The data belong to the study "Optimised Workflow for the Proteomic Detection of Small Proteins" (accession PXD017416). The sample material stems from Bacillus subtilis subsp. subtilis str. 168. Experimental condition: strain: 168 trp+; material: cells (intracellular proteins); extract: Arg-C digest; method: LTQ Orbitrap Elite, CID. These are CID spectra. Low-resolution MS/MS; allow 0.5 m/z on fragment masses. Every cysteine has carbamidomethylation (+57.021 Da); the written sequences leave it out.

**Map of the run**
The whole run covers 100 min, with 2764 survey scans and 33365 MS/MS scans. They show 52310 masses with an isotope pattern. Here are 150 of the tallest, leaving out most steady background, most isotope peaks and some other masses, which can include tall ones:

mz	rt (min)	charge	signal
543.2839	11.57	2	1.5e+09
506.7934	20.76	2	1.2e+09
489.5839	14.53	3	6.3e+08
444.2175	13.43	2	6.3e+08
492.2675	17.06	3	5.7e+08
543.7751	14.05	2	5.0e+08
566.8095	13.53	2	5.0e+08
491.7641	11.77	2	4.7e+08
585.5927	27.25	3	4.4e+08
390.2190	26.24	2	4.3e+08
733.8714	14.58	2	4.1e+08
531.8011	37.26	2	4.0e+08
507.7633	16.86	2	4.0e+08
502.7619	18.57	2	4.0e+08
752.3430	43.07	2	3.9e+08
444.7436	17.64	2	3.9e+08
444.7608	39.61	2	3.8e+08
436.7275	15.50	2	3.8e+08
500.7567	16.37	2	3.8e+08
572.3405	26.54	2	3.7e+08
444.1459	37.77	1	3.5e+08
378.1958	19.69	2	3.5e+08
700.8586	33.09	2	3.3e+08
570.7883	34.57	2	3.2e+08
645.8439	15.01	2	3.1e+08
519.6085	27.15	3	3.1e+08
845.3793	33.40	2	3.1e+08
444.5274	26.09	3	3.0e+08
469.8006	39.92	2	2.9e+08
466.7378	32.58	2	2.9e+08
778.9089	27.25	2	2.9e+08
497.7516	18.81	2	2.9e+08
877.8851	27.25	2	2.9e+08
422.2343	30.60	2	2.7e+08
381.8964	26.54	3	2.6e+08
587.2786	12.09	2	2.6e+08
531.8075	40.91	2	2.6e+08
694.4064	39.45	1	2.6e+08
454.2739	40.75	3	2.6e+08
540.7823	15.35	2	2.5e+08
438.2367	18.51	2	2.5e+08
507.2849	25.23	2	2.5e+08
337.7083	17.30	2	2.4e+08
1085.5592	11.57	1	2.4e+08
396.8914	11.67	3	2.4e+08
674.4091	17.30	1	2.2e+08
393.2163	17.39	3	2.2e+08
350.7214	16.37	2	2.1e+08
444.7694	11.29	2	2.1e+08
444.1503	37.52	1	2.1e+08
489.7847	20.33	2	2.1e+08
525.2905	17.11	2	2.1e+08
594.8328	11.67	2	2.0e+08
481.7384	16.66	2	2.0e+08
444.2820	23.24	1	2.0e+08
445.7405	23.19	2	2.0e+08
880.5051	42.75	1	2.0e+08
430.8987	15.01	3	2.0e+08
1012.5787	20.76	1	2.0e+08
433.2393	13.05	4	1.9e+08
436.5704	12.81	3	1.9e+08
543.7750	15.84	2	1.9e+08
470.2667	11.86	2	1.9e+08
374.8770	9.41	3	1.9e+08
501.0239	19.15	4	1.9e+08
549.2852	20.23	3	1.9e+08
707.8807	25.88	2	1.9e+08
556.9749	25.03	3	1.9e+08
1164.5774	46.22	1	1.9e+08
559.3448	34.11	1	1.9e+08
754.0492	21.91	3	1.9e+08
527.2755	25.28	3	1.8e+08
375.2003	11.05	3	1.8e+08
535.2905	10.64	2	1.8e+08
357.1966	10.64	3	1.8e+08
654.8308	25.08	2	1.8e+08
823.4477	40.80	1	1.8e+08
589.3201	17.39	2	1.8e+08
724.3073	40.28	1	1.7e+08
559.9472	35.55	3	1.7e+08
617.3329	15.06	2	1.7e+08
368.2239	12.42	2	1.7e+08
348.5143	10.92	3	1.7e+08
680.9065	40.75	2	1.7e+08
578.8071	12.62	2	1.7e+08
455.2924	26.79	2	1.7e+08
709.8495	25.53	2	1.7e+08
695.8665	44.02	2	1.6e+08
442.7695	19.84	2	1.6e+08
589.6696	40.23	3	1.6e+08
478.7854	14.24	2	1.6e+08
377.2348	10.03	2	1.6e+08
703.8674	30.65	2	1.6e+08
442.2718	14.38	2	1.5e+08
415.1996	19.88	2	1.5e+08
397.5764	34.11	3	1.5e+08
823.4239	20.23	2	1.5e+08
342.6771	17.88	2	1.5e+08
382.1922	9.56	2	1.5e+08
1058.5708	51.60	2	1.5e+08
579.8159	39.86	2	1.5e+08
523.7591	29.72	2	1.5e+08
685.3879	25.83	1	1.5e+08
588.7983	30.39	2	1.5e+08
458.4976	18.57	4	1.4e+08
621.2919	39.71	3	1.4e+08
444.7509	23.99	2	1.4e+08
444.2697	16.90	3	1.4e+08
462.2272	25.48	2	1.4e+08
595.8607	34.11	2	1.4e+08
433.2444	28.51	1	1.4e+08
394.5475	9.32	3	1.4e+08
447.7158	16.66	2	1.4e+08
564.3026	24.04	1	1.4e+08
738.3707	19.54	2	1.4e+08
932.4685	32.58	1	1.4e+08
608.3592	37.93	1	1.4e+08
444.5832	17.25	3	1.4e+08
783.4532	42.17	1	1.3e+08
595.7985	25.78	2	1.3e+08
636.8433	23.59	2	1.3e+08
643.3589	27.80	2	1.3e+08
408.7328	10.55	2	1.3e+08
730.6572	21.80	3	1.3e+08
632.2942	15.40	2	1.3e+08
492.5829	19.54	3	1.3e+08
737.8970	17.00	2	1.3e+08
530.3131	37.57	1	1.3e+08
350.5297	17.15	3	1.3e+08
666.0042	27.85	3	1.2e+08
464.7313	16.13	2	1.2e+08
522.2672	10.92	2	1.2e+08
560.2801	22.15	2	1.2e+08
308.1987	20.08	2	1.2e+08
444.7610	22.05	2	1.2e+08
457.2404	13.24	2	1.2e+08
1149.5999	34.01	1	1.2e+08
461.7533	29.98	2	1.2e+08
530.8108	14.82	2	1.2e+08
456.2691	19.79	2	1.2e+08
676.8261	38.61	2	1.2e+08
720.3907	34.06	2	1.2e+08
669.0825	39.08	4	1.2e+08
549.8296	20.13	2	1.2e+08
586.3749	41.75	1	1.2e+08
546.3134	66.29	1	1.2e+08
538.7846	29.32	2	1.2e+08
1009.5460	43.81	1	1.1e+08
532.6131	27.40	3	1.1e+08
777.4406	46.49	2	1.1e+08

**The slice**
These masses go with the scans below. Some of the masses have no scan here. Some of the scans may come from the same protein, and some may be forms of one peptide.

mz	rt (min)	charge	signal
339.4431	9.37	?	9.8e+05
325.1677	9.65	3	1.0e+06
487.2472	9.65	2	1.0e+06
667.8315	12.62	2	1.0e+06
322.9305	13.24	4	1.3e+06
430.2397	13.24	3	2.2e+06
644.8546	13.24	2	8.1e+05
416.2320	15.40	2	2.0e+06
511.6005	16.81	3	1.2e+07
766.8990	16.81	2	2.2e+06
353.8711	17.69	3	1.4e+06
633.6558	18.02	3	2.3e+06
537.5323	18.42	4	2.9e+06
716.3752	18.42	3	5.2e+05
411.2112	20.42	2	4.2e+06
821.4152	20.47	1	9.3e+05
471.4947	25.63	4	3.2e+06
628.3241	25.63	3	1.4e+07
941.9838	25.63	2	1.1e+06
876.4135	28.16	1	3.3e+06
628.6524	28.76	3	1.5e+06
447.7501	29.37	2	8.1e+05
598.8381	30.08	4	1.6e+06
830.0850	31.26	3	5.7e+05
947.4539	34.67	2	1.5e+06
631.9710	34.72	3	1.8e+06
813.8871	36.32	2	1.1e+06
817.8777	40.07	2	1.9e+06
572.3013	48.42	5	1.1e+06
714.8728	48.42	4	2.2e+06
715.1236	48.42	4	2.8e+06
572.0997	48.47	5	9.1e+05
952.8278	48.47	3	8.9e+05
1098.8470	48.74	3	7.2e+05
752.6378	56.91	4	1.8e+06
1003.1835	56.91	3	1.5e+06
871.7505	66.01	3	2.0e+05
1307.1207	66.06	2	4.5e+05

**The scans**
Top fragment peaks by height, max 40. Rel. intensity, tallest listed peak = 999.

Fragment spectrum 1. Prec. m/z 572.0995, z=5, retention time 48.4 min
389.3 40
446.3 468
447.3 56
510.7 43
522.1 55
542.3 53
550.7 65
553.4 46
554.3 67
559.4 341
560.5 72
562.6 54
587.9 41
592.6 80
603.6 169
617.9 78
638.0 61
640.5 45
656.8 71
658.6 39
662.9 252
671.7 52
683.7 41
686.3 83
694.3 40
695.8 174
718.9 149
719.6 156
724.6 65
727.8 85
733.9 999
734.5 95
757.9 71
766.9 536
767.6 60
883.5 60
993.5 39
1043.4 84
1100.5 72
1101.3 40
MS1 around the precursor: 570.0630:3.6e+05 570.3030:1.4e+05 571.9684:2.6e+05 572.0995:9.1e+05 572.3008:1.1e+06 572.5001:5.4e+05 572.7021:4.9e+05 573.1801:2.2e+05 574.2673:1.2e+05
Peak annotations: 733.9: b20 3+; 766.9: b21 3+; 446.3: y4; 559.4: y5; 662.9: b18 3+ or y13-H2O 2+; 695.8: b19 3+; 734.5: y21-H2O 3+ or y21-NH3 3+; 727.8: b20-H2O 3+ or y14-NH3 2+; 1043.4: y10 or b19 2+; 560.5: y5 isotope; 757.9: b13 2+; 447.3: y4 isotope; 640.5: y6-H2O; 587.9: b10 2+; 389.3: y3; 993.5: b18 2+; 658.6: y6
Interpretation: MNQKHSSDFVVIKAVEDGVNVIGLTR 0.90

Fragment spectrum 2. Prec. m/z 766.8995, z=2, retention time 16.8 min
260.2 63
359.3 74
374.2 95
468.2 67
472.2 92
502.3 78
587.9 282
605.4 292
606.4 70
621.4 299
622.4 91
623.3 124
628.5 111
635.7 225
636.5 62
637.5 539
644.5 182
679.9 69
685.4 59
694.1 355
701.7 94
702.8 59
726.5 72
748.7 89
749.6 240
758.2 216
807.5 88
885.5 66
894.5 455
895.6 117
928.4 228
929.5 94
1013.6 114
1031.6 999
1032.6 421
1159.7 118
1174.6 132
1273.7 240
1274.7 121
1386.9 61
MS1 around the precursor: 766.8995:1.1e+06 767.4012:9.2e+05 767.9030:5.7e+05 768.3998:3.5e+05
Peak annotations: 1031.6: y9; 637.5: b11 2+; 894.5: y8; 1032.6: y9 isotope; 694.1: b12 2+; 621.4: b5-H2O; 605.4: y5; 587.9: b10 2+; 1273.7: b11; 928.4: b8; 758.2: parent-H2O 2+; 644.5: y11 2+; 1174.6: b10; 1274.7: b11 isotope; 1159.7: y10; 895.6: y8 isotope; 1013.6: y9-H2O; 374.2: b3; 701.7: y12 2+; 929.5: b8 isotope; 807.5: y7; 502.3: b4; 359.3: y3; 726.5: b6; 606.4: y5 isotope; 260.2: y2; 1386.9: b12
Interpretation: MNQKHSSDFVVIK 0.99

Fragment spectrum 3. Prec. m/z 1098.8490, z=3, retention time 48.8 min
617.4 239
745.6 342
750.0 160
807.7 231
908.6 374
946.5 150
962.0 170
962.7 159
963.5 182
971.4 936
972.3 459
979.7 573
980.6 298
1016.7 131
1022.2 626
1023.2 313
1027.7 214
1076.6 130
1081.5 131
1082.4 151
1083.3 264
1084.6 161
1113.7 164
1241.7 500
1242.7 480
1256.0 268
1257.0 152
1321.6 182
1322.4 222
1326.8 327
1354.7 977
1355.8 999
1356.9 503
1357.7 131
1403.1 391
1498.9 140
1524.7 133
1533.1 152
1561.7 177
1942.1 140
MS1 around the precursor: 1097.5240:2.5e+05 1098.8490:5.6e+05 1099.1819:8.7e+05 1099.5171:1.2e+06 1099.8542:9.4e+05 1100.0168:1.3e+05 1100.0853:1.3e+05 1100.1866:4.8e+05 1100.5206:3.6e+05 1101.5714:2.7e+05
Peak annotations: 1355.8: b11 isotope; 1354.7: b11; 971.4: y16 2+; 1022.2: y25 3+; 979.7: y8; 1241.7: y10; 1242.7: y10 isotope; 1403.1: y23 2+; 908.6: y7; 745.6: y6; 1326.8: a11; 980.6: y8 isotope; 1256.0: y21 2+; 617.4: y5; 807.7: y13 2+; 1027.7: y17 2+ or b17 2+; 963.5: b16 2+; 962.0: y16-H2O 2+; 1113.7: b9; 750.0: y12 2+; 1533.1: y25 2+; 1498.9: y12; 1076.6: y9-H2O
Interpretation: TEFLYMGRDQLPTEDEQFDAYKTVLER 0.99

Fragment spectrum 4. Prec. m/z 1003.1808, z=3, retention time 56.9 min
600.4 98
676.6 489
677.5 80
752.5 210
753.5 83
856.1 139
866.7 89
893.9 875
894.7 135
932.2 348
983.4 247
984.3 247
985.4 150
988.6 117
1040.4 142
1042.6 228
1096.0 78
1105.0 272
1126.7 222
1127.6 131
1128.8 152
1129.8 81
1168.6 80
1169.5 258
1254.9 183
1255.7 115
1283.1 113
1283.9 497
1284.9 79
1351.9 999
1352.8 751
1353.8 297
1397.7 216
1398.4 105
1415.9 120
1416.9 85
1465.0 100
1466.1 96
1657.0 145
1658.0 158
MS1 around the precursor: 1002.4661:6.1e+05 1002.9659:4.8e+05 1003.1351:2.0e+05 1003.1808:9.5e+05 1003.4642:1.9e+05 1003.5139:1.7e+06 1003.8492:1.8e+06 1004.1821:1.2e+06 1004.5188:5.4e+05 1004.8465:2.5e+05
Peak annotations: 1351.9: y11; 893.9: y23 3+; 1352.8: y11 isotope; 676.6: y11 2+; 932.2: y24 3+; 1105.0: y18 2+; 1042.6: b10; 1126.7: y9; 1397.7: y24 2+; 752.5: y6; 1254.9: y21 2+; 1658.0: b15 isotope; 1128.8: b20 2+; 1657.0: b15; 1040.4: y17 2+; 856.1: y22 3+; 1127.6: y9 isotope; 1415.9: b13; 1283.1: y22 2+; 1465.0: y12; 1466.1: y12 isotope; 866.7: y7; 1416.9: b13 isotope; 753.5: y6 isotope
Interpretation: TLDIGGDKELPYLQLPKEMNPFLGYR 0.99

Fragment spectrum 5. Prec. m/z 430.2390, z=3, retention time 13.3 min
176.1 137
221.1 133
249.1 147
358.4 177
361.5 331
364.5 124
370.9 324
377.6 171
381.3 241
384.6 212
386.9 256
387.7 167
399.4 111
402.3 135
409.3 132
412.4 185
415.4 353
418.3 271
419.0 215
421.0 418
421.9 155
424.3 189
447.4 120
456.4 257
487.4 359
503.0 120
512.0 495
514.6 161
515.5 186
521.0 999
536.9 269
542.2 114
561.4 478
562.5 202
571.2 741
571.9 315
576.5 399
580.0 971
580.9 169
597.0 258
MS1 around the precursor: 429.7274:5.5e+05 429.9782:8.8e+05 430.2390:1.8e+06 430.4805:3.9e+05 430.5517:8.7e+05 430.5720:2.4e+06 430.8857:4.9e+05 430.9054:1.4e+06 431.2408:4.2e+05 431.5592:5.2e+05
Peak annotations: 521.0: y9 2+; 571.2: y10 2+; 456.4: y8 2+; 424.3: parent-H2O 3+; 515.5: y4; 249.1: b2; 402.3: y3; 221.1: a2
Interpretation: FTEHTSAIKVR 0.99

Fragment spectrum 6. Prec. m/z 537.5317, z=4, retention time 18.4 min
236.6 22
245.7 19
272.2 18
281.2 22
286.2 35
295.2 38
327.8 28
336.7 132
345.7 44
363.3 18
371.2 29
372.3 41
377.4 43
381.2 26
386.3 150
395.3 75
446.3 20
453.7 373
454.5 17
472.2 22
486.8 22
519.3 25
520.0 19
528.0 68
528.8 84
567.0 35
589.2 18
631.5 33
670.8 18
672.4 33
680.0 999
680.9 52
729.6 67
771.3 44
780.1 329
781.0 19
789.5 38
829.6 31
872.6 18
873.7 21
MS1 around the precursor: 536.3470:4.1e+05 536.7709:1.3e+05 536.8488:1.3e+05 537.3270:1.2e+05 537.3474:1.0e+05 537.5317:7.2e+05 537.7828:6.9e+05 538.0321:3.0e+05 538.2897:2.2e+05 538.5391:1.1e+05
Peak annotations: 680.0: y13 2+; 453.7: y13 3+; 780.1: y15 2+; 386.3: b7-H2O 2+; 336.7: b6-H2O 2+; 345.7: b6 2+; 789.5: b7; 295.2: b5 2+; 567.0: y11 2+; 672.4: b6-H2O; 631.5: y12 2+; 829.6: y16 2+; 371.2: b3-H2O; 281.2: y5 2+; 472.2: b4-H2O; 446.3: y4
Interpretation: HNHTVTVPEGETVKGDVTVK 0.99

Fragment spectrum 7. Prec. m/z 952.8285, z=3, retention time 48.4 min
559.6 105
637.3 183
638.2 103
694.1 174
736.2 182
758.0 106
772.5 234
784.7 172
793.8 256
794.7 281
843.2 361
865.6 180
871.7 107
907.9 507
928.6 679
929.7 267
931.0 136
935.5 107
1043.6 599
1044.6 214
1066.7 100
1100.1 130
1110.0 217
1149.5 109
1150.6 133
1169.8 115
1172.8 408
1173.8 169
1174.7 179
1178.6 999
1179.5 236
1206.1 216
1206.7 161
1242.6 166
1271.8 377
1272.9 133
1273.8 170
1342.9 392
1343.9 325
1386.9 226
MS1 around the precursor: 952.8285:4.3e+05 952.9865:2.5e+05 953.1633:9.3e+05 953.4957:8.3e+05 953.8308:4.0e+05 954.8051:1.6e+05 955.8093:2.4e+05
Compared with scan 2, the neutral mass is about 1323.68 Da heavier. Shared peaks include that scan's b10, b11, b12 and b12 2+.
Peak annotations: 1178.6: y22 2+; 928.6: y9 or b8; 1043.6: y10; 907.9: b16 2+; 1172.8: y11; 1342.9: y13; 1271.8: y12; 843.2: b15 2+; 1343.9: y13 isotope; 793.8: b14 2+; 772.5: y7; 1386.9: b12; 1110.0: y21 2+; 1206.1: b22 2+; 1044.6: y10 isotope; 736.2: y14 2+; 1174.7: b10; 694.1: b12 2+; 784.7: b14-H2O 2+; 1273.8: b11; 1173.8: y11 isotope; 1242.6: y23 2+; 1272.9: y12 isotope; 1100.1: b20 2+; 1149.5: b21 2+; 871.7: y8; 758.0: b13 2+; 559.6: y5
Interpretation: MNQKHSSDFVVIKAVEDGVNVIGLTR 0.99

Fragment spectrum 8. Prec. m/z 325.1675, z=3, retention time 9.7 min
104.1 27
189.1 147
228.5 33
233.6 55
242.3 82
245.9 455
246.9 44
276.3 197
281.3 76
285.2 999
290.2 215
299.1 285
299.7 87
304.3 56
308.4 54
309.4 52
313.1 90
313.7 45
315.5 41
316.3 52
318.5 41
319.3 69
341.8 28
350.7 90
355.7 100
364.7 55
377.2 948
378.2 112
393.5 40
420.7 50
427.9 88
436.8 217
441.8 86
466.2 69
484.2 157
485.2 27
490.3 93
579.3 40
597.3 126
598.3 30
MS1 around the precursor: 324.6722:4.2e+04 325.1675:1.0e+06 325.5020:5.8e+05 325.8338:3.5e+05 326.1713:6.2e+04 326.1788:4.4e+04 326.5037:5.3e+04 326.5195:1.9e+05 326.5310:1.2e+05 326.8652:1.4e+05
Peak annotations: 377.2: y3; 245.9: y4 2+; 299.1: b6 2+; 436.8: y8 2+; 290.2: b6-H2O 2+; 484.2: b5; 189.1: b2; 597.3: b6; 378.2: y3 isotope; 355.7: b7-H2O 2+; 490.3: y4; 427.9: y8-H2O 2+; 281.3: y5 2+; 466.2: b5-H2O; 233.6: b5-H2O 2+; 364.7: b7 2+; 579.3: b6-H2O; 598.3: b6 isotope; 485.2: b5 isotope; 104.1: Imm-M
Interpretation: TSHSAIMAR 0.99

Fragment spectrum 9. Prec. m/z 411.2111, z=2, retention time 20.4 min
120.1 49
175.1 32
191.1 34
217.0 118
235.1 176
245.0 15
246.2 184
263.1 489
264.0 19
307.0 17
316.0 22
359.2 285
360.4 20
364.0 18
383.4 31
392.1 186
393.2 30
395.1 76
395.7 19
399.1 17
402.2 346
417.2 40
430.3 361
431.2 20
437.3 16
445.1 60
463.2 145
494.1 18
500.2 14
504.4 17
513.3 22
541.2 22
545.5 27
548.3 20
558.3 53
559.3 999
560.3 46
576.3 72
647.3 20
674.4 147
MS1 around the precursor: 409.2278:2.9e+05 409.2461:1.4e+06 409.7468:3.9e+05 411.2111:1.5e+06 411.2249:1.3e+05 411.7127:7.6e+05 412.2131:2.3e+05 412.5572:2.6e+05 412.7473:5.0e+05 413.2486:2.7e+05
Peak annotations: 559.3: y5; 263.1: b2; 430.3: y4; 402.2: parent-H2O 2+; 359.2: y3; 392.1: b3; 246.2: y2; 235.1: a2; 674.4: y6; 463.2: b4; 576.3: b5; 445.1: b4-H2O; 558.3: b5-H2O; 560.3: y5 isotope; 175.1: y1; 393.2: b3 isotope; 360.4: y3 isotope; 548.3: a5; 431.2: y4 isotope; 647.3: b6
Interpretation: FDEAIAR 0.99

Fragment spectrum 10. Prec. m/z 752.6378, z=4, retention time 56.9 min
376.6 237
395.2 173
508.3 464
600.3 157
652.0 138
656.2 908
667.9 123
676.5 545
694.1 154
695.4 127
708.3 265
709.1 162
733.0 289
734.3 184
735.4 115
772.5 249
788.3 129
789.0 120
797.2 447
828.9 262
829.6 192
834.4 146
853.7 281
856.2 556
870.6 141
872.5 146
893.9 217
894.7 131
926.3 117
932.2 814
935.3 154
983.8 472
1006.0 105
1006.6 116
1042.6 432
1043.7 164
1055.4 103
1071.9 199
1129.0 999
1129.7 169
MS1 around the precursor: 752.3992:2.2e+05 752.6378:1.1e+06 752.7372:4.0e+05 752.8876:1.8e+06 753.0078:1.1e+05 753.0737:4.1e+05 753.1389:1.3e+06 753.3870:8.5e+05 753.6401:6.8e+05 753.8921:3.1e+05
The same neutral mass as scan 4, in a different charge state and at about the same time. The peaks in common include scan 4's b10, b20 2+, y11 2+, y22 3+ and y24 3+.
Peak annotations: 1129.0: b20 2+; 656.2: y16 3+; 932.2: y24 3+; 856.2: y22 3+; 676.5: y11 2+; 983.8: y16 2+; 508.3: y4; 797.2: y13 2+; 1042.6: b10; 733.0: y12 2+; 853.7: y14 2+; 708.3: b13 2+; 828.9: b15 2+; 772.5: b14 2+; 1071.9: b19 2+; 395.2: y3; 1043.7: b10 isotope; 935.3: y15 2+; 694.1: y17 3+; 834.4: b22 3+; 652.0: b12 2+; 1006.0: b18 2+
Interpretation: TLDIGGDKELPYLQLPKEMNPFLGYR 0.99

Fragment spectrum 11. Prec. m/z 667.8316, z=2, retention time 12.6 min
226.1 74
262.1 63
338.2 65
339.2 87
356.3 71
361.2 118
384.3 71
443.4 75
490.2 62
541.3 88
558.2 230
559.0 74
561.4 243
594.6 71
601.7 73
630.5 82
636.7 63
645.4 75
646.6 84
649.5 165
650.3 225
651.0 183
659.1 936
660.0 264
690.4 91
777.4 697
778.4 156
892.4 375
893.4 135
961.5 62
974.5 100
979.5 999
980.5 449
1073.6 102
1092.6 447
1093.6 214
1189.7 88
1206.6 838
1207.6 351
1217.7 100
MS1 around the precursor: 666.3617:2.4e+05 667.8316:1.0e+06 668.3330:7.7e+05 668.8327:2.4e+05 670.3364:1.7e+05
Peak annotations: 979.5: y9; 659.1: parent-H2O 2+; 1206.6: y11; 777.4: y7; 980.5: y9 isotope; 1092.6: y10; 892.4: y8; 1207.6: y11 isotope; 561.4: y5; 558.2: b5; 1093.6: y10 isotope; 778.4: y7 isotope; 893.4: y8 isotope; 361.2: y3; 1073.6: b10; 974.5: b9; 690.4: y6; 541.3: b5-NH3; 339.2: b3-NH3; 645.4: b6; 443.4: b4; 559.0: b5 isotope; 226.1: b2-NH3; 356.3: b3; 338.2: b3-H2O; 262.1: y2; 490.2: y4; 961.5: y9-H2O
Interpretation: KNISDSEAEVSR 0.99

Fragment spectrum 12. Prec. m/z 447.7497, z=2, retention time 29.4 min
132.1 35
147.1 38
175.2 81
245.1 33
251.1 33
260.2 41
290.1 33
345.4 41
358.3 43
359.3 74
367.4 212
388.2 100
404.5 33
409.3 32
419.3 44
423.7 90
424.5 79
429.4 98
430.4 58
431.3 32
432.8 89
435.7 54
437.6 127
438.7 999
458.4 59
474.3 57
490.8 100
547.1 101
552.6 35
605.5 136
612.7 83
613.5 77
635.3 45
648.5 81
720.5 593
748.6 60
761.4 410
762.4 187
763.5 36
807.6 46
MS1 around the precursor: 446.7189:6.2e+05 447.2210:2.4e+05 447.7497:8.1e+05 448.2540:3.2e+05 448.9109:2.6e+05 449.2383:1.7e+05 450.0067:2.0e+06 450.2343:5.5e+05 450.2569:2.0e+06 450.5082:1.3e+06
Compared with scan 2, this peptide measures about 638.30 Da lighter. Recurring here: scan 2's y2, y3, y5 and y7. Moved by the same mass: that scan's b8 to 290.1 (b3 here), b11 to 635.3 (b6 here), b12 to 748.6 (b7 here).
Peak annotations: 438.7: parent-H2O 2+; 720.5: y6; 605.5: y5; 175.2: b2; 359.3: y3; 748.6: b7; 458.4: y4; 807.6: y7; 635.3: b6; 419.3: b4-H2O; 260.2: y2; 404.5: y7 2+; 290.1: b3; 409.3: a4
Interpretation: SSDFVVIK 0.99

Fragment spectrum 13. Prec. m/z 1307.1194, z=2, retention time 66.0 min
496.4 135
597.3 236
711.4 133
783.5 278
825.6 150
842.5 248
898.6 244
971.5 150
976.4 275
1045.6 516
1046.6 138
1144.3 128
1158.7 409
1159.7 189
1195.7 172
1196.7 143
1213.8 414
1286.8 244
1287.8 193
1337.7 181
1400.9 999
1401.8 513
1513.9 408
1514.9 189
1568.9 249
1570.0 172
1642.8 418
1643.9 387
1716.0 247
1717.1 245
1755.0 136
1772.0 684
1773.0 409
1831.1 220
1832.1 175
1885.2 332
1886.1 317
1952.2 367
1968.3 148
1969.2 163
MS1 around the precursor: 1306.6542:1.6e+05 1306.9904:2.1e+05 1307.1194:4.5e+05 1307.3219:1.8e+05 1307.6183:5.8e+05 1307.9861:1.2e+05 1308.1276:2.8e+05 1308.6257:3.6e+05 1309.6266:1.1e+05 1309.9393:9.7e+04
Peak annotations: 1400.9: y10; 1772.0: y13; 1045.6: y7; 1401.8: y10 isotope; 1642.8: y12; 1213.8: b12; 1158.7: y8; 1773.0: y13 isotope; 1513.9: y11; 1643.9: y12 isotope; 1885.2: y14; 1886.1: y14 isotope; 783.5: y5; 1568.9: b15; 842.5: b9; 1716.0: b16; 1717.1: b16 isotope; 1286.8: y9; 898.6: y6; 597.3: y4; 1831.1: b17; 1287.8: y9 isotope; 1159.7: y8 isotope; 1514.9: y11 isotope; 1832.1: b17 isotope; 1570.0: b15 isotope; 1195.7: b12-H2O; 825.6: b9-NH3; 971.5: b10; 1046.6: y7 isotope; 1755.0: y13-NH3; 496.4: y3; 711.4: b8-H2O
Interpretation: SAGQVTGQIEEINQLFDWTWYK 0.99

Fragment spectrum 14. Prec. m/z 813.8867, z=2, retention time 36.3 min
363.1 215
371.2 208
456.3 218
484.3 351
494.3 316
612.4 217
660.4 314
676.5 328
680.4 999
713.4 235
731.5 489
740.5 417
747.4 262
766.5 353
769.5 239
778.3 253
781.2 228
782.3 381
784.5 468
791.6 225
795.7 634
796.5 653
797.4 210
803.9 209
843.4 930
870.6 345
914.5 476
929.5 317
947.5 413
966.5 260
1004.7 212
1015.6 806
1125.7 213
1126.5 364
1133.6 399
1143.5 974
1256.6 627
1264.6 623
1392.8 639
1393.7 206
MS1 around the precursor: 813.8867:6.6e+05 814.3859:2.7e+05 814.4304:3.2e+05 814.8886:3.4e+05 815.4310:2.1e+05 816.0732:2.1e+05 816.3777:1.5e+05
Peak annotations: 680.4: y6; 1143.5: y10; 843.4: y7; 1015.6: y9; 1392.8: b13; 1256.6: y11; 1264.6: b12; 914.5: y8; 784.5: b8; 740.5: b14 2+; 947.5: b9; 1133.6: b11; 766.5: b8-H2O; 484.3: b5; 929.5: b9-H2O; 494.3: y4; 713.4: b7; 456.3: a5; 612.4: b6; 363.1: y3; 1004.7: b10; 371.2: b4; 1393.7: b13 isotope
Interpretation: GEALIQTAYGEMKSE 0.99

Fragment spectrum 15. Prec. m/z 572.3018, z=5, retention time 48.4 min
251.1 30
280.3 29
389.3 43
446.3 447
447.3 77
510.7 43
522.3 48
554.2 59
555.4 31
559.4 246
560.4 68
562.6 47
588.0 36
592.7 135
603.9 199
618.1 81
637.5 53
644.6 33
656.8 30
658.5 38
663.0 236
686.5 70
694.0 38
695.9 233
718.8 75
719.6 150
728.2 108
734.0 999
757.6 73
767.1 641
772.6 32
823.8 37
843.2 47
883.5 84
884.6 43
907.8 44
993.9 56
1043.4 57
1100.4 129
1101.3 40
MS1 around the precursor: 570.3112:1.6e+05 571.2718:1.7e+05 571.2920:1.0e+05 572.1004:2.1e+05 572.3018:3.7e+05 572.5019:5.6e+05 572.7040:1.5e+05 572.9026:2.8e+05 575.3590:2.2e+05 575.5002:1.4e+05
Peak annotations: 734.0: b20 3+; 767.1: b21 3+; 446.3: y4; 559.4: y5; 663.0: y13-H2O 2+ or b18 3+; 447.3: y4 isotope; 560.4: y5 isotope; 389.3: y3; 658.5: y6; 772.6: y7; 280.3: y5 2+
Interpretation: MN[Deamidated]QKHSSDFVVIKAVEDGVNVIGLTR 0.40 / MNQKHSSDFVVIKAVEDGVNVIGLTR with an M+1 precursor 0.40 / MNQ[Deamidated]KHSSDFVVIKAVEDGVNVIGLTR 0.10

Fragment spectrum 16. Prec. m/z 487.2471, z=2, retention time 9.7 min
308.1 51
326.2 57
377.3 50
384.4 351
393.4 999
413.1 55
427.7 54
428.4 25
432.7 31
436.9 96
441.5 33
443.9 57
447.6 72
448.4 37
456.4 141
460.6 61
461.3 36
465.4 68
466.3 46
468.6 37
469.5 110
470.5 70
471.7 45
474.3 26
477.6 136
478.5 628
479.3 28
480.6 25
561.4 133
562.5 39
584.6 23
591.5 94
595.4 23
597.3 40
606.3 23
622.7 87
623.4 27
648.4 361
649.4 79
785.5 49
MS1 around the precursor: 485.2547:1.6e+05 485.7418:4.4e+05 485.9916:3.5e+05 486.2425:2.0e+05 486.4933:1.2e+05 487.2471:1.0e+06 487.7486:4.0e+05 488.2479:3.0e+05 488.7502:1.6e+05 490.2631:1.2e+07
Same neutral mass as scan 8, in a different charge state and at about the same time. Recurring here: that scan's b6, y3 and y8 2+.
Peak annotations: 393.4: y7 2+; 478.5: parent-H2O 2+; 648.4: y6; 384.4: y7-H2O 2+; 456.4: a5; 561.4: y5; 436.9: y8 2+; 649.4: y6 isotope; 326.2: b3; 308.1: b3-H2O; 377.3: y3; 785.5: y7; 597.3: b6; 562.5: y5 isotope
Interpretation: TSHSAIMAR 0.99

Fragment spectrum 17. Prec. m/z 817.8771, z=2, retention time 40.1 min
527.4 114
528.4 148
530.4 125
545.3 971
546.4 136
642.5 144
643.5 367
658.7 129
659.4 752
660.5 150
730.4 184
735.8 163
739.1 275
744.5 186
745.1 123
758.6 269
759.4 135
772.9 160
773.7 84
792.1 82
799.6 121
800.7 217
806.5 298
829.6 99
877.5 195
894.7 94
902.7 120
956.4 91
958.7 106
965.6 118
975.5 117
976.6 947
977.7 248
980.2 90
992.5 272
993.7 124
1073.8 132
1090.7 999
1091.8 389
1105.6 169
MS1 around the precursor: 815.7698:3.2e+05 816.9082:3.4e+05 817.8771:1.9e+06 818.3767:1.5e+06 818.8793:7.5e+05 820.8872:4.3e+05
Peak annotations: 1090.7: b11; 545.3: y5; 976.6: b10; 659.4: y6; 1091.8: b11 isotope; 643.5: b7; 806.5: y7; 739.1: y14 2+; 992.5: y9; 758.6: b8; 977.7: b10 isotope; 877.5: y8; 1105.6: y10; 660.5: y6 isotope; 528.4: y5-NH3; 546.4: y5 isotope; 759.4: b8 isotope; 530.4: b6; 993.7: y9 isotope; 975.5: y9-NH3; 958.7: b10-H2O; 829.6: b9
Interpretation: SAGKSVLDAFNPNGEE 0.99

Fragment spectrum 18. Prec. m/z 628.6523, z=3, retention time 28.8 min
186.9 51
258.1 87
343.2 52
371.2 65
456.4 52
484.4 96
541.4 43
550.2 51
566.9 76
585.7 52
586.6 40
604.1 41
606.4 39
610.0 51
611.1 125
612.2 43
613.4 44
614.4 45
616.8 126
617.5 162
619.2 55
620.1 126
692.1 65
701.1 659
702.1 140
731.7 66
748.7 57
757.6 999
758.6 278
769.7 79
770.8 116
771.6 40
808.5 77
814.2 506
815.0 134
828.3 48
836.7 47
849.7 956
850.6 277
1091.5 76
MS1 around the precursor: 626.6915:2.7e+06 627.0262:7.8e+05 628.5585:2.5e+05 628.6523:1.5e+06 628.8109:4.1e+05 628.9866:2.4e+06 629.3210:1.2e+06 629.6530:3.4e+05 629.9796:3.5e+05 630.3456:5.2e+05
Peak annotations: 757.6: y13 2+; 849.7: y15 2+; 701.1: y12 2+; 814.2: y14 2+; 484.4: b5; 258.1: b3; 566.9: y15 3+; 371.2: b4; 619.2: y5; 585.7: y10 2+; 343.2: a4; 456.4: a5; 550.2: y9 2+; 186.9: b2; 613.4: b6; 541.4: y9-H2O 2+
Interpretation: GEALIQ[Deamidated]TAYGEMKSEKK 0.95

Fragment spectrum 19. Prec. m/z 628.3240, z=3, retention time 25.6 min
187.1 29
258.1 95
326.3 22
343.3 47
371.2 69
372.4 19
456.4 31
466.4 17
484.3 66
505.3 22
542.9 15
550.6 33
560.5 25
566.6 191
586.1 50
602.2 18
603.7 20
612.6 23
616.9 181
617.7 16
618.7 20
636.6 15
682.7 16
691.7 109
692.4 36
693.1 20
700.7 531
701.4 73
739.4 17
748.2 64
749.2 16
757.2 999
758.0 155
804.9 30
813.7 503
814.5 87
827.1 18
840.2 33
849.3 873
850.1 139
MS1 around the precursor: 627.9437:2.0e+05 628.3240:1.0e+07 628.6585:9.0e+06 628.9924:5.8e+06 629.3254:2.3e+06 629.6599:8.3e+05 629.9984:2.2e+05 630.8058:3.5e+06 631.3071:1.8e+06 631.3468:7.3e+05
Against scan 18, this peptide measures about 0.98 Da lighter. Recurring here: that scan's b5, y9 2+, y10 2+, y12 2+, y13 2+, y14 2+, y15 2+ and y15 3+.
Peak annotations: 757.2: y13 2+; 849.3: y15 2+; 700.7: y12 2+; 813.7: y14 2+; 566.6: y15 3+; 691.7: y12-H2O 2+ or y12-NH3 2+; 258.1: b3; 371.2: b4; 484.3: b5; 586.1: y10 2+; 343.3: a4; 550.6: y9 2+; 456.4: a5; 187.1: b2
Interpretation: GEALIQTAYGEMKSEKK 0.99

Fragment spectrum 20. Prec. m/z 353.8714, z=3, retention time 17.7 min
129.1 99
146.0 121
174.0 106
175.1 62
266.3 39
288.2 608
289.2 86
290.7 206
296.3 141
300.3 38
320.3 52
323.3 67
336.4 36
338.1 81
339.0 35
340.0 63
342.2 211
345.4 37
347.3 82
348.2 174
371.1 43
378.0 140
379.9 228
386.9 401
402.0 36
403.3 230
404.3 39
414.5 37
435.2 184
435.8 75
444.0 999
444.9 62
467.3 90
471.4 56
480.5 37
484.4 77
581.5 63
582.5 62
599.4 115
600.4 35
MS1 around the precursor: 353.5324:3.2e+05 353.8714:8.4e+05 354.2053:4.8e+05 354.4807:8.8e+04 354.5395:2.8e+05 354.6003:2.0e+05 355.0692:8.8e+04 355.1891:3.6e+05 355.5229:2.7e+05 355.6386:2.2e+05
Peak annotations: 444.0: y7 2+; 288.2: y2; 386.9: b6 2+; 403.3: y3; 379.9: y6 2+; 348.2: parent-H2O 3+; 296.3: y7 3+ or b7 3+; 146.0: a1; 174.0: b1; 323.3: y5 2+; 404.3: y3 isotope; 266.3: y4 2+
Interpretation: [Acetyl]-MKINKDIR 0.99

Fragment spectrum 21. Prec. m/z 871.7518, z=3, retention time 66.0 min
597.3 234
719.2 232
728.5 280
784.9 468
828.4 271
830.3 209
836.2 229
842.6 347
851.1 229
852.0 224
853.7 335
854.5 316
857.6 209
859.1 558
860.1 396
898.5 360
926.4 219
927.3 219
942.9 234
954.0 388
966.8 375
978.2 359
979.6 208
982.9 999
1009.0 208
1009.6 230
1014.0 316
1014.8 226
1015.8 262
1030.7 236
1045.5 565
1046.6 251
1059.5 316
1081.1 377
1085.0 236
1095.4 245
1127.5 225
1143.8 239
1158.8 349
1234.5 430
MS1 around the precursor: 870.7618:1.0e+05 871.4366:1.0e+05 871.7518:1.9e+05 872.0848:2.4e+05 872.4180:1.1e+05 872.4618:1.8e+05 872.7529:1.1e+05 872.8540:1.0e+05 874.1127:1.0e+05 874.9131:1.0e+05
The same neutral mass as scan 13, at another charge and at about the same time. Shared peaks include scan 13's b9, y4, y6, y7 and y8.
Peak annotations: 1045.5: y7; 784.9: b15 2+; 1234.5: b21 2+; 898.5: y6; 1158.8: y8; 842.6: b9; 1059.5: b19 2+; 728.5: b14 2+; 1046.6: y7 isotope; 1143.8: b20-H2O 2+; 942.9: y14 2+; 597.3: y4; 1009.0: b18 2+
Interpretation: SAGQVTGQIEEINQLFDWTWYK 0.90

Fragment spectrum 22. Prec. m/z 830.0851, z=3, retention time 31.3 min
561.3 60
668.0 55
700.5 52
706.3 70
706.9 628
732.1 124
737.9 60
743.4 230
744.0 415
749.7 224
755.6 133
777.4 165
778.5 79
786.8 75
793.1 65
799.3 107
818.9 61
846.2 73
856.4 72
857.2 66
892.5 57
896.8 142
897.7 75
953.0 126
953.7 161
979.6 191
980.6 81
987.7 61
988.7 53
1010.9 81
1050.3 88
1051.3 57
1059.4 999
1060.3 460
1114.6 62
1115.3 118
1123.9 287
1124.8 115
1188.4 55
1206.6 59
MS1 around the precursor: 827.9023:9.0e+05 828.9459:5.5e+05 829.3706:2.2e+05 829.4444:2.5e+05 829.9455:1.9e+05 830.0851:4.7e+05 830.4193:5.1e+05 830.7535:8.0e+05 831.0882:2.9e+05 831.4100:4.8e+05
Relative to scan 11, the neutral mass is about 1153.58 Da heavier. Recurring here: scan 11's y5, y7, y8, y9 and y11.
Peak annotations: 1059.4: y19 2+; 1123.9: y20 2+; 743.4: b20 3+; 749.7: y20 3+; 979.6: y9; 777.4: y7; 896.8: y16 2+; 755.6: b13 2+; 953.0: y17 2+; 732.1: y13 2+; 799.3: b14 2+; 1050.3: y19-H2O 2+; 980.6: y9 isotope; 1010.9: y18 2+; 778.5: y7 isotope; 846.2: y15 2+; 561.3: y5; 1206.6: y11; 892.5: y8; 668.0: y12 2+; 1188.4: y21 2+
Interpretation: LEEPDLTVEKKNISDSEAEVSR 0.99

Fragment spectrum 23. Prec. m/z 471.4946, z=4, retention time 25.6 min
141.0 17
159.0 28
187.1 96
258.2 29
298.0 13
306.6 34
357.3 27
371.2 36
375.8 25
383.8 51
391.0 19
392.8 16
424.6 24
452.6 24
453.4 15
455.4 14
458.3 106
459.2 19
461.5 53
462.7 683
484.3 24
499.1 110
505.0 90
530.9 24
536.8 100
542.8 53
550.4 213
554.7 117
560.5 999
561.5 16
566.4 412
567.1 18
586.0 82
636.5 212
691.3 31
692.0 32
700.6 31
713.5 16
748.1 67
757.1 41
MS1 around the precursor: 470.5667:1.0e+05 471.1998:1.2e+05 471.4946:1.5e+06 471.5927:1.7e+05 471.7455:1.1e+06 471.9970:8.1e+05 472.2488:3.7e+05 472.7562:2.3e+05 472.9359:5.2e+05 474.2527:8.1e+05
Same neutral mass as scan 19, in a different charge state and at about the same time. Shared peaks include scan 19's b2, b4, b5, y9 2+, y10 2+, y12 2+, y13 2+ and y15 3+.
Peak annotations: 560.5: y15-H2O 3+; 566.4: y15 3+; 550.4: y9 2+; 636.5: y11 2+; 499.1: y13-H2O 3+; 536.8: y14-H2O 3+; 187.1: b2; 505.0: y13 3+; 586.0: y10 2+; 748.1: y13-H2O 2+; 542.8: y14 3+; 383.8: b8-H2O 2+; 757.1: y13 2+; 371.2: b4; 700.6: y12 2+; 159.0: a2; 375.8: y6 2+; 484.3: b5
Interpretation: GEALIQTAYGEMKSEKK 0.99

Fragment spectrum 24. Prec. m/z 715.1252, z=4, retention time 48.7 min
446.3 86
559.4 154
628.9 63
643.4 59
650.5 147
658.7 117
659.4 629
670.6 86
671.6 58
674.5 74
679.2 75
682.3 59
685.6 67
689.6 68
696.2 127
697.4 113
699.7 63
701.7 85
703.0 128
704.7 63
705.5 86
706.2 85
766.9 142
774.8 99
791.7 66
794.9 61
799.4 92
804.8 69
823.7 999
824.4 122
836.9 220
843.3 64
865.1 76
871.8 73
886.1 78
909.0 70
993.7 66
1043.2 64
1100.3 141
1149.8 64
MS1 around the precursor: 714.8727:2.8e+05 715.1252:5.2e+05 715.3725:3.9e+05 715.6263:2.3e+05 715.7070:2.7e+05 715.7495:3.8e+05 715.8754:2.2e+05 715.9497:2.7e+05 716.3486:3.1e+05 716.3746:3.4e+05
Peak annotations: 823.7: b23 3+; 559.4: y5; 766.9: b21 3+; 1100.3: b20 2+; 658.7: y6; 446.3: y4; 871.8: y8; 993.7: b18 2+; 843.3: b15 2+; 1149.8: b21 2+; 1043.2: b19 2+; 682.3: y19 3+
Interpretation: MNQKHSSDFVVIKAVEDGVNVIGLTR with an M+1 precursor 0.25 / MN[Deamidated]QKHSSDFVVIKAVEDGVNVIGLTR 0.25 / MNQ[Deamidated]KHSSDFVVIKAVEDGVNVIGLTR 0.20 / MNQKHSSDFVVIKAVEDGVN[Deamidated]VIGLTR 0.10

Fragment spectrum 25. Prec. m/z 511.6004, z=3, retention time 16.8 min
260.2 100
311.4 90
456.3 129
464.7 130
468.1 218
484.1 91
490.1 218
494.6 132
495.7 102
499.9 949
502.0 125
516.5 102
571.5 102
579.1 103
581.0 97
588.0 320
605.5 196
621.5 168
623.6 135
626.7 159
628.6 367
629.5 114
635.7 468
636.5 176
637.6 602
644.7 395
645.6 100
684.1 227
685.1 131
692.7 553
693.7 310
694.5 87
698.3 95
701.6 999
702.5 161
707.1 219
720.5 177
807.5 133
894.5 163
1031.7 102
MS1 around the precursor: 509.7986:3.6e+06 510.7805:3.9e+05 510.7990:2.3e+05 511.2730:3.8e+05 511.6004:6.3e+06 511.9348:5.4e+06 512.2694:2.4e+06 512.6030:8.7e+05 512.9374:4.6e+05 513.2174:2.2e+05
The same neutral mass as scan 2, at another charge and at about the same time. The peaks in common include scan 2's b11 2+, y2, y5, y7, y8, y9, y11 2+ and y12 2+.
Peak annotations: 701.6: y12 2+; 637.6: b11 2+; 644.7: y11 2+; 628.6: b11-H2O 2+; 588.0: b10 2+; 468.1: y12 3+; 605.5: y5; 720.5: y6; 621.5: b5-H2O; 894.5: y8; 807.5: y7; 464.7: b8 2+; 571.5: y10-H2O 2+; 516.5: y9 2+; 1031.7: y9; 260.2: y2
Interpretation: MNQKHSSDFVVIK 0.99

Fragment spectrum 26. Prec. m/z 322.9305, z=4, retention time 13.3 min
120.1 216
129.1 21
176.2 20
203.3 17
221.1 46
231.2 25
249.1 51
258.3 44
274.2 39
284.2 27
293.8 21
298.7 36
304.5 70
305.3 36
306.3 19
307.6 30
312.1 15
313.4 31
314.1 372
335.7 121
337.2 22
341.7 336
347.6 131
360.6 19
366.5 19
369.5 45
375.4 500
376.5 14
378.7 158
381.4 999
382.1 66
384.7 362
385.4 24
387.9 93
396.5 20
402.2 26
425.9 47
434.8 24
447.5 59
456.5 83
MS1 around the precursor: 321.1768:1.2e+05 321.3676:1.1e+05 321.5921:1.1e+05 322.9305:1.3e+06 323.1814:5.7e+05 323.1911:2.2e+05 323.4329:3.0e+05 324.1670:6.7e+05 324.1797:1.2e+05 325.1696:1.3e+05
Same neutral mass as scan 5, at another charge and at about the same time. Shared peaks include scan 5's b2, y3 and y8 2+.
Peak annotations: 381.4: y10 3+; 120.1: Imm-F; 378.7: b7-H2O 2+ or y7-H2O 2+; 347.6: y9 3+; 387.9: y7 2+ or b7 2+; 456.5: y8 2+; 249.1: b2; 221.1: a2; 274.2: y2; 402.2: y3; 337.2: y6 2+; 293.8: y5 2+
Interpretation: FTEHTSAIKVR 0.99

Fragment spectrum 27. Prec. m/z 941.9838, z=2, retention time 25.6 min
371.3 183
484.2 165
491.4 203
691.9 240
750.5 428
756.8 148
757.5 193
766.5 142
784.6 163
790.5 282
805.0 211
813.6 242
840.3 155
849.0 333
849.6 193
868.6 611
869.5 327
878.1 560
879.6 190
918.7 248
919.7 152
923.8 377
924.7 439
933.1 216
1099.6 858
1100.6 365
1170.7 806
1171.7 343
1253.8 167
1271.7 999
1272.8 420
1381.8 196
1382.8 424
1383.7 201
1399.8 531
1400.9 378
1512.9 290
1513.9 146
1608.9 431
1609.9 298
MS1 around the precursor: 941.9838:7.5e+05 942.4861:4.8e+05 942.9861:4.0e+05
The same neutral mass as scan 19, at another charge and at about the same time. The peaks in common include scan 19's b4, b5, y14 2+ and y15 2+.
Peak annotations: 1271.7: y11; 1099.6: y9; 1170.7: y10; 1399.8: y12; 1608.9: b15; 750.5: y6; 1382.8: y12-NH3; 1272.8: y11 isotope; 1400.9: y12 isotope; 1100.6: y9 isotope; 1171.7: y10 isotope; 849.0: y15 2+; 1609.9: b15 isotope; 1512.9: y13; 813.6: y14 2+; 933.1: parent-H2O 2+; 491.4: y4; 1383.7: y12-NH3 isotope; 1381.8: y12-H2O; 879.6: y7; 371.3: b4; 1253.8: y11-H2O; 484.2: b5; 784.6: b8; 1513.9: y13 isotope; 766.5: b8-H2O
Interpretation: GEALIQTAYGEMKSEKK 0.99

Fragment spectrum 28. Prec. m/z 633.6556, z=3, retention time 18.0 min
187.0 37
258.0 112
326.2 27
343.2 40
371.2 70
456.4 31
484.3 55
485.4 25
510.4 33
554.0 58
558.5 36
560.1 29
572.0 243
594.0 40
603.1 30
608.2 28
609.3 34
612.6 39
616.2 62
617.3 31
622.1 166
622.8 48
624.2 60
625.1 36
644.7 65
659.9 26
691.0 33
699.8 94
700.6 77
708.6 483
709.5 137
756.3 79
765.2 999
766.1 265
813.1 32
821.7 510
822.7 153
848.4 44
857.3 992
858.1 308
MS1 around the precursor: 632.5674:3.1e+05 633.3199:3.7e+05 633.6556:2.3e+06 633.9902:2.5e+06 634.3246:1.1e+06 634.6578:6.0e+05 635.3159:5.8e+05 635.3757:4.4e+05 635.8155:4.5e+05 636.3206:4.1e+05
Compared with scan 27, this peptide measures about 15.99 Da heavier. Recurring here: that scan's b4 and b5. Shifted by that mass, divided by the ion's charge: scan 27's y14 2+ to 821.7, y15 2+ to 857.3.
Peak annotations: 765.2: y13 2+; 857.3: y15 2+; 821.7: y14 2+; 708.6: y12 2+; 572.0: y15 3+; 258.0: b3; 699.8: y12-H2O 2+ or y12-NH3 2+; 371.2: b4; 484.3: b5; 594.0: y10 2+; 187.0: b2
Interpretation: GEALIQTAYGEM[Oxidation]KSEKK 0.99

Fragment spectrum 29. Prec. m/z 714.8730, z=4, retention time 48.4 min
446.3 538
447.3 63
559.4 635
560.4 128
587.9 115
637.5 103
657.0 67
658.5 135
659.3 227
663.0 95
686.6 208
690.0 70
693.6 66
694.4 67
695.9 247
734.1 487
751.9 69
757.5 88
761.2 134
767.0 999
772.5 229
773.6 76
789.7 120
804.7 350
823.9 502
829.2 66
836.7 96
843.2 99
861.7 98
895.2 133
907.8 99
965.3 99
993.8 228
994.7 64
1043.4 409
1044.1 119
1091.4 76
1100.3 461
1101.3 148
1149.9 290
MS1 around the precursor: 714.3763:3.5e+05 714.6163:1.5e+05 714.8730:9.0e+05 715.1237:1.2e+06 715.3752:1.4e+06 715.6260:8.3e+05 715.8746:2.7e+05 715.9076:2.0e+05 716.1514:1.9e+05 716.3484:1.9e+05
The same neutral mass as scan 7, at another charge and at about the same time. The peaks in common include scan 7's b15 2+, b16 2+, b20 2+, b21 2+, y5 and y7.
Peak annotations: 767.0: b21 3+; 559.4: y5; 446.3: y4; 734.1: b20 3+ or y21-H2O 3+; 1100.3: b20 2+; 1043.4: b19 2+ or y10; 804.7: b22 3+; 1149.9: b21 2+; 695.9: b19 3+; 772.5: y7; 993.8: b18 2+; 658.5: y6; 560.4: y5 isotope; 587.9: b10 2+; 637.5: b11 2+; 843.2: b15 2+; 965.3: y18 2+ or b17 2+; 907.8: b16 2+; 663.0: y13-H2O 2+ or b18 3+; 773.6: y7 isotope; 447.3: y4 isotope
Interpretation: MNQKHSSDFVVIKAVEDGVNVIGLTR 0.99

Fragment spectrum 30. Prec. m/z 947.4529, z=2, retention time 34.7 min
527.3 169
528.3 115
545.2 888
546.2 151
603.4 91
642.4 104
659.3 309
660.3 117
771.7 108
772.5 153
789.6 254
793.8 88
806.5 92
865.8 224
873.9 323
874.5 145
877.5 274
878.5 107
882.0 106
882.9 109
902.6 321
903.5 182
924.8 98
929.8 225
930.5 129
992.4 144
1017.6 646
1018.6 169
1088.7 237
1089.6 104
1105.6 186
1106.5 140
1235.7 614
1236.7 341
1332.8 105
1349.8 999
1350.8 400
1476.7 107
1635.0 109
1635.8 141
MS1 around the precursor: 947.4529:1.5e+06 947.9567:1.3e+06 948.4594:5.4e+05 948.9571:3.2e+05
Compared with scan 17, this peptide measures about 259.15 Da heavier. Shared peaks include that scan's y5, y6, y7, y8, y9 and y10. Shifted by that mass: scan 17's b6 to 789.6 (b8 here), b7 to 902.6 (b9 here), b8 to 1017.6 (b10 here), b9 to 1088.7 (b11 here), b10 to 1235.7 (b12 here).
Peak annotations: 1349.8: b13; 545.2: y5; 1017.6: b10; 1235.7: b12; 1350.8: b13 isotope; 1236.7: b12 isotope; 873.9: b17 2+; 902.6: b9; 659.3: y6; 877.5: y8; 789.6: b8; 1088.7: b11; 1105.6: y10; 903.5: b9 isotope; 527.3: y5-H2O; 1018.6: b10 isotope; 772.5: b8-NH3; 546.2: y5 isotope; 992.4: y9; 1106.5: y10 isotope; 660.3: y6 isotope; 1635.0: y16; 878.5: y8 isotope; 1476.7: y14; 882.0: y17 2+; 1332.8: b13-NH3; 1089.6: b11 isotope; 806.5: y7; 603.4: b6
Interpretation: MKSAGKSVLDAFNPNGEE 0.99

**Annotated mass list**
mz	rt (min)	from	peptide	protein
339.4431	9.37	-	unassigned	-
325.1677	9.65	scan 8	TSHSAIMAR	ptsI
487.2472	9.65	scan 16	TSHSAIMAR	ptsI
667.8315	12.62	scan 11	KNISDSEAEVSR	ptsI
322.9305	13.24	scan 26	FTEHTSAIKVR	mtrB
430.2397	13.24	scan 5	FTEHTSAIKVR	mtrB
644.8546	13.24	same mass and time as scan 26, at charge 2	FTEHTSAIKVR	mtrB
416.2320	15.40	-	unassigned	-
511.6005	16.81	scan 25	MNQKHSSDFVVIK	mtrB
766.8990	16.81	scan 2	MNQKHSSDFVVIK	mtrB
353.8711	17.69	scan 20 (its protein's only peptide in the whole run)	[Acetyl]-MKINKDIR	yaaR (rests on one peptide)
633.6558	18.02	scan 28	GEALIQTAYGEM[Oxidation]KSEKK	mtrB
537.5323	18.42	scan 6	HNHTVTVPEGETVKGDVTVK	rsiW
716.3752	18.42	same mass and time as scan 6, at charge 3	HNHTVTVPEGETVKGDVTVK	rsiW
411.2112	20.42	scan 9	FDEAIAR	ptsI
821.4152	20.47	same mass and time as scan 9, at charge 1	FDEAIAR	ptsI
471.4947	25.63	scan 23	GEALIQTAYGEMKSEKK	mtrB
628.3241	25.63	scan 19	GEALIQTAYGEMKSEKK	mtrB
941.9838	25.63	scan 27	GEALIQTAYGEMKSEKK	mtrB
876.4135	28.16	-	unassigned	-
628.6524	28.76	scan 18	GEALIQ[Deamidated]TAYGEMKSEKK	mtrB
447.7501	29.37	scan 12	SSDFVVIK	mtrB
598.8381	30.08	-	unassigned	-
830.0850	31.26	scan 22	LEEPDLTVEKKNISDSEAEVSR	ptsI
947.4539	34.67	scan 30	MKSAGKSVLDAFNPNGEE	rsiW
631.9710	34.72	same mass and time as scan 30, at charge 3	MKSAGKSVLDAFNPNGEE	rsiW
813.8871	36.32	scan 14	GEALIQTAYGEMKSE	mtrB
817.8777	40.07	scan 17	SAGKSVLDAFNPNGEE	rsiW
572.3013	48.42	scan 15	MN[Deamidated]QKHSSDFVVIKAVEDGVNVIGLTR (uncertain)	mtrB
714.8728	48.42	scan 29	MNQKHSSDFVVIKAVEDGVNVIGLTR	mtrB
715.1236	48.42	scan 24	MNQKHSSDFVVIKAVEDGVNVIGLTR with an M+1 precursor (only a guess)	mtrB, if the peptide is right
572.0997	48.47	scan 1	MNQKHSSDFVVIKAVEDGVNVIGLTR	mtrB
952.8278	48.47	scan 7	MNQKHSSDFVVIKAVEDGVNVIGLTR	mtrB
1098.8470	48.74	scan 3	TEFLYMGRDQLPTEDEQFDAYKTVLER	ptsI
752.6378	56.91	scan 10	TLDIGGDKELPYLQLPKEMNPFLGYR	ptsI
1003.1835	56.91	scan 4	TLDIGGDKELPYLQLPKEMNPFLGYR	ptsI
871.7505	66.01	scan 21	SAGQVTGQIEEINQLFDWTWYK	rsiW
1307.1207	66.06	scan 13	SAGQVTGQIEEINQLFDWTWYK	rsiW

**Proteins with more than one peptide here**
- Scans 1, 2, 5, 7, 12, 14, 15, 18, 19, 23, 25, 26, 27, 28 and 29: 6 peptides of Transcription attenuation protein MtrB (mtrB, P19466). These scans cover residues 1-26 and 48-75 of its 75 residues. Scan 24 may belong here too.
- Scans 3, 4, 8, 9, 10, 11, 16 and 22: 6 peptides of Phosphoenolpyruvate-protein phosphotransferase (ptsI, P08838). These scans cover residues 21-49, 187-195, 297-323 and 333-358 of its 570 residues.
- Scans 6, 13, 17, 21 and 30: 4 peptides of Anti-sigma-W factor RsiW (rsiW, Q45588). These scans cover residues 125-144 and 169-208 of its 208 residues.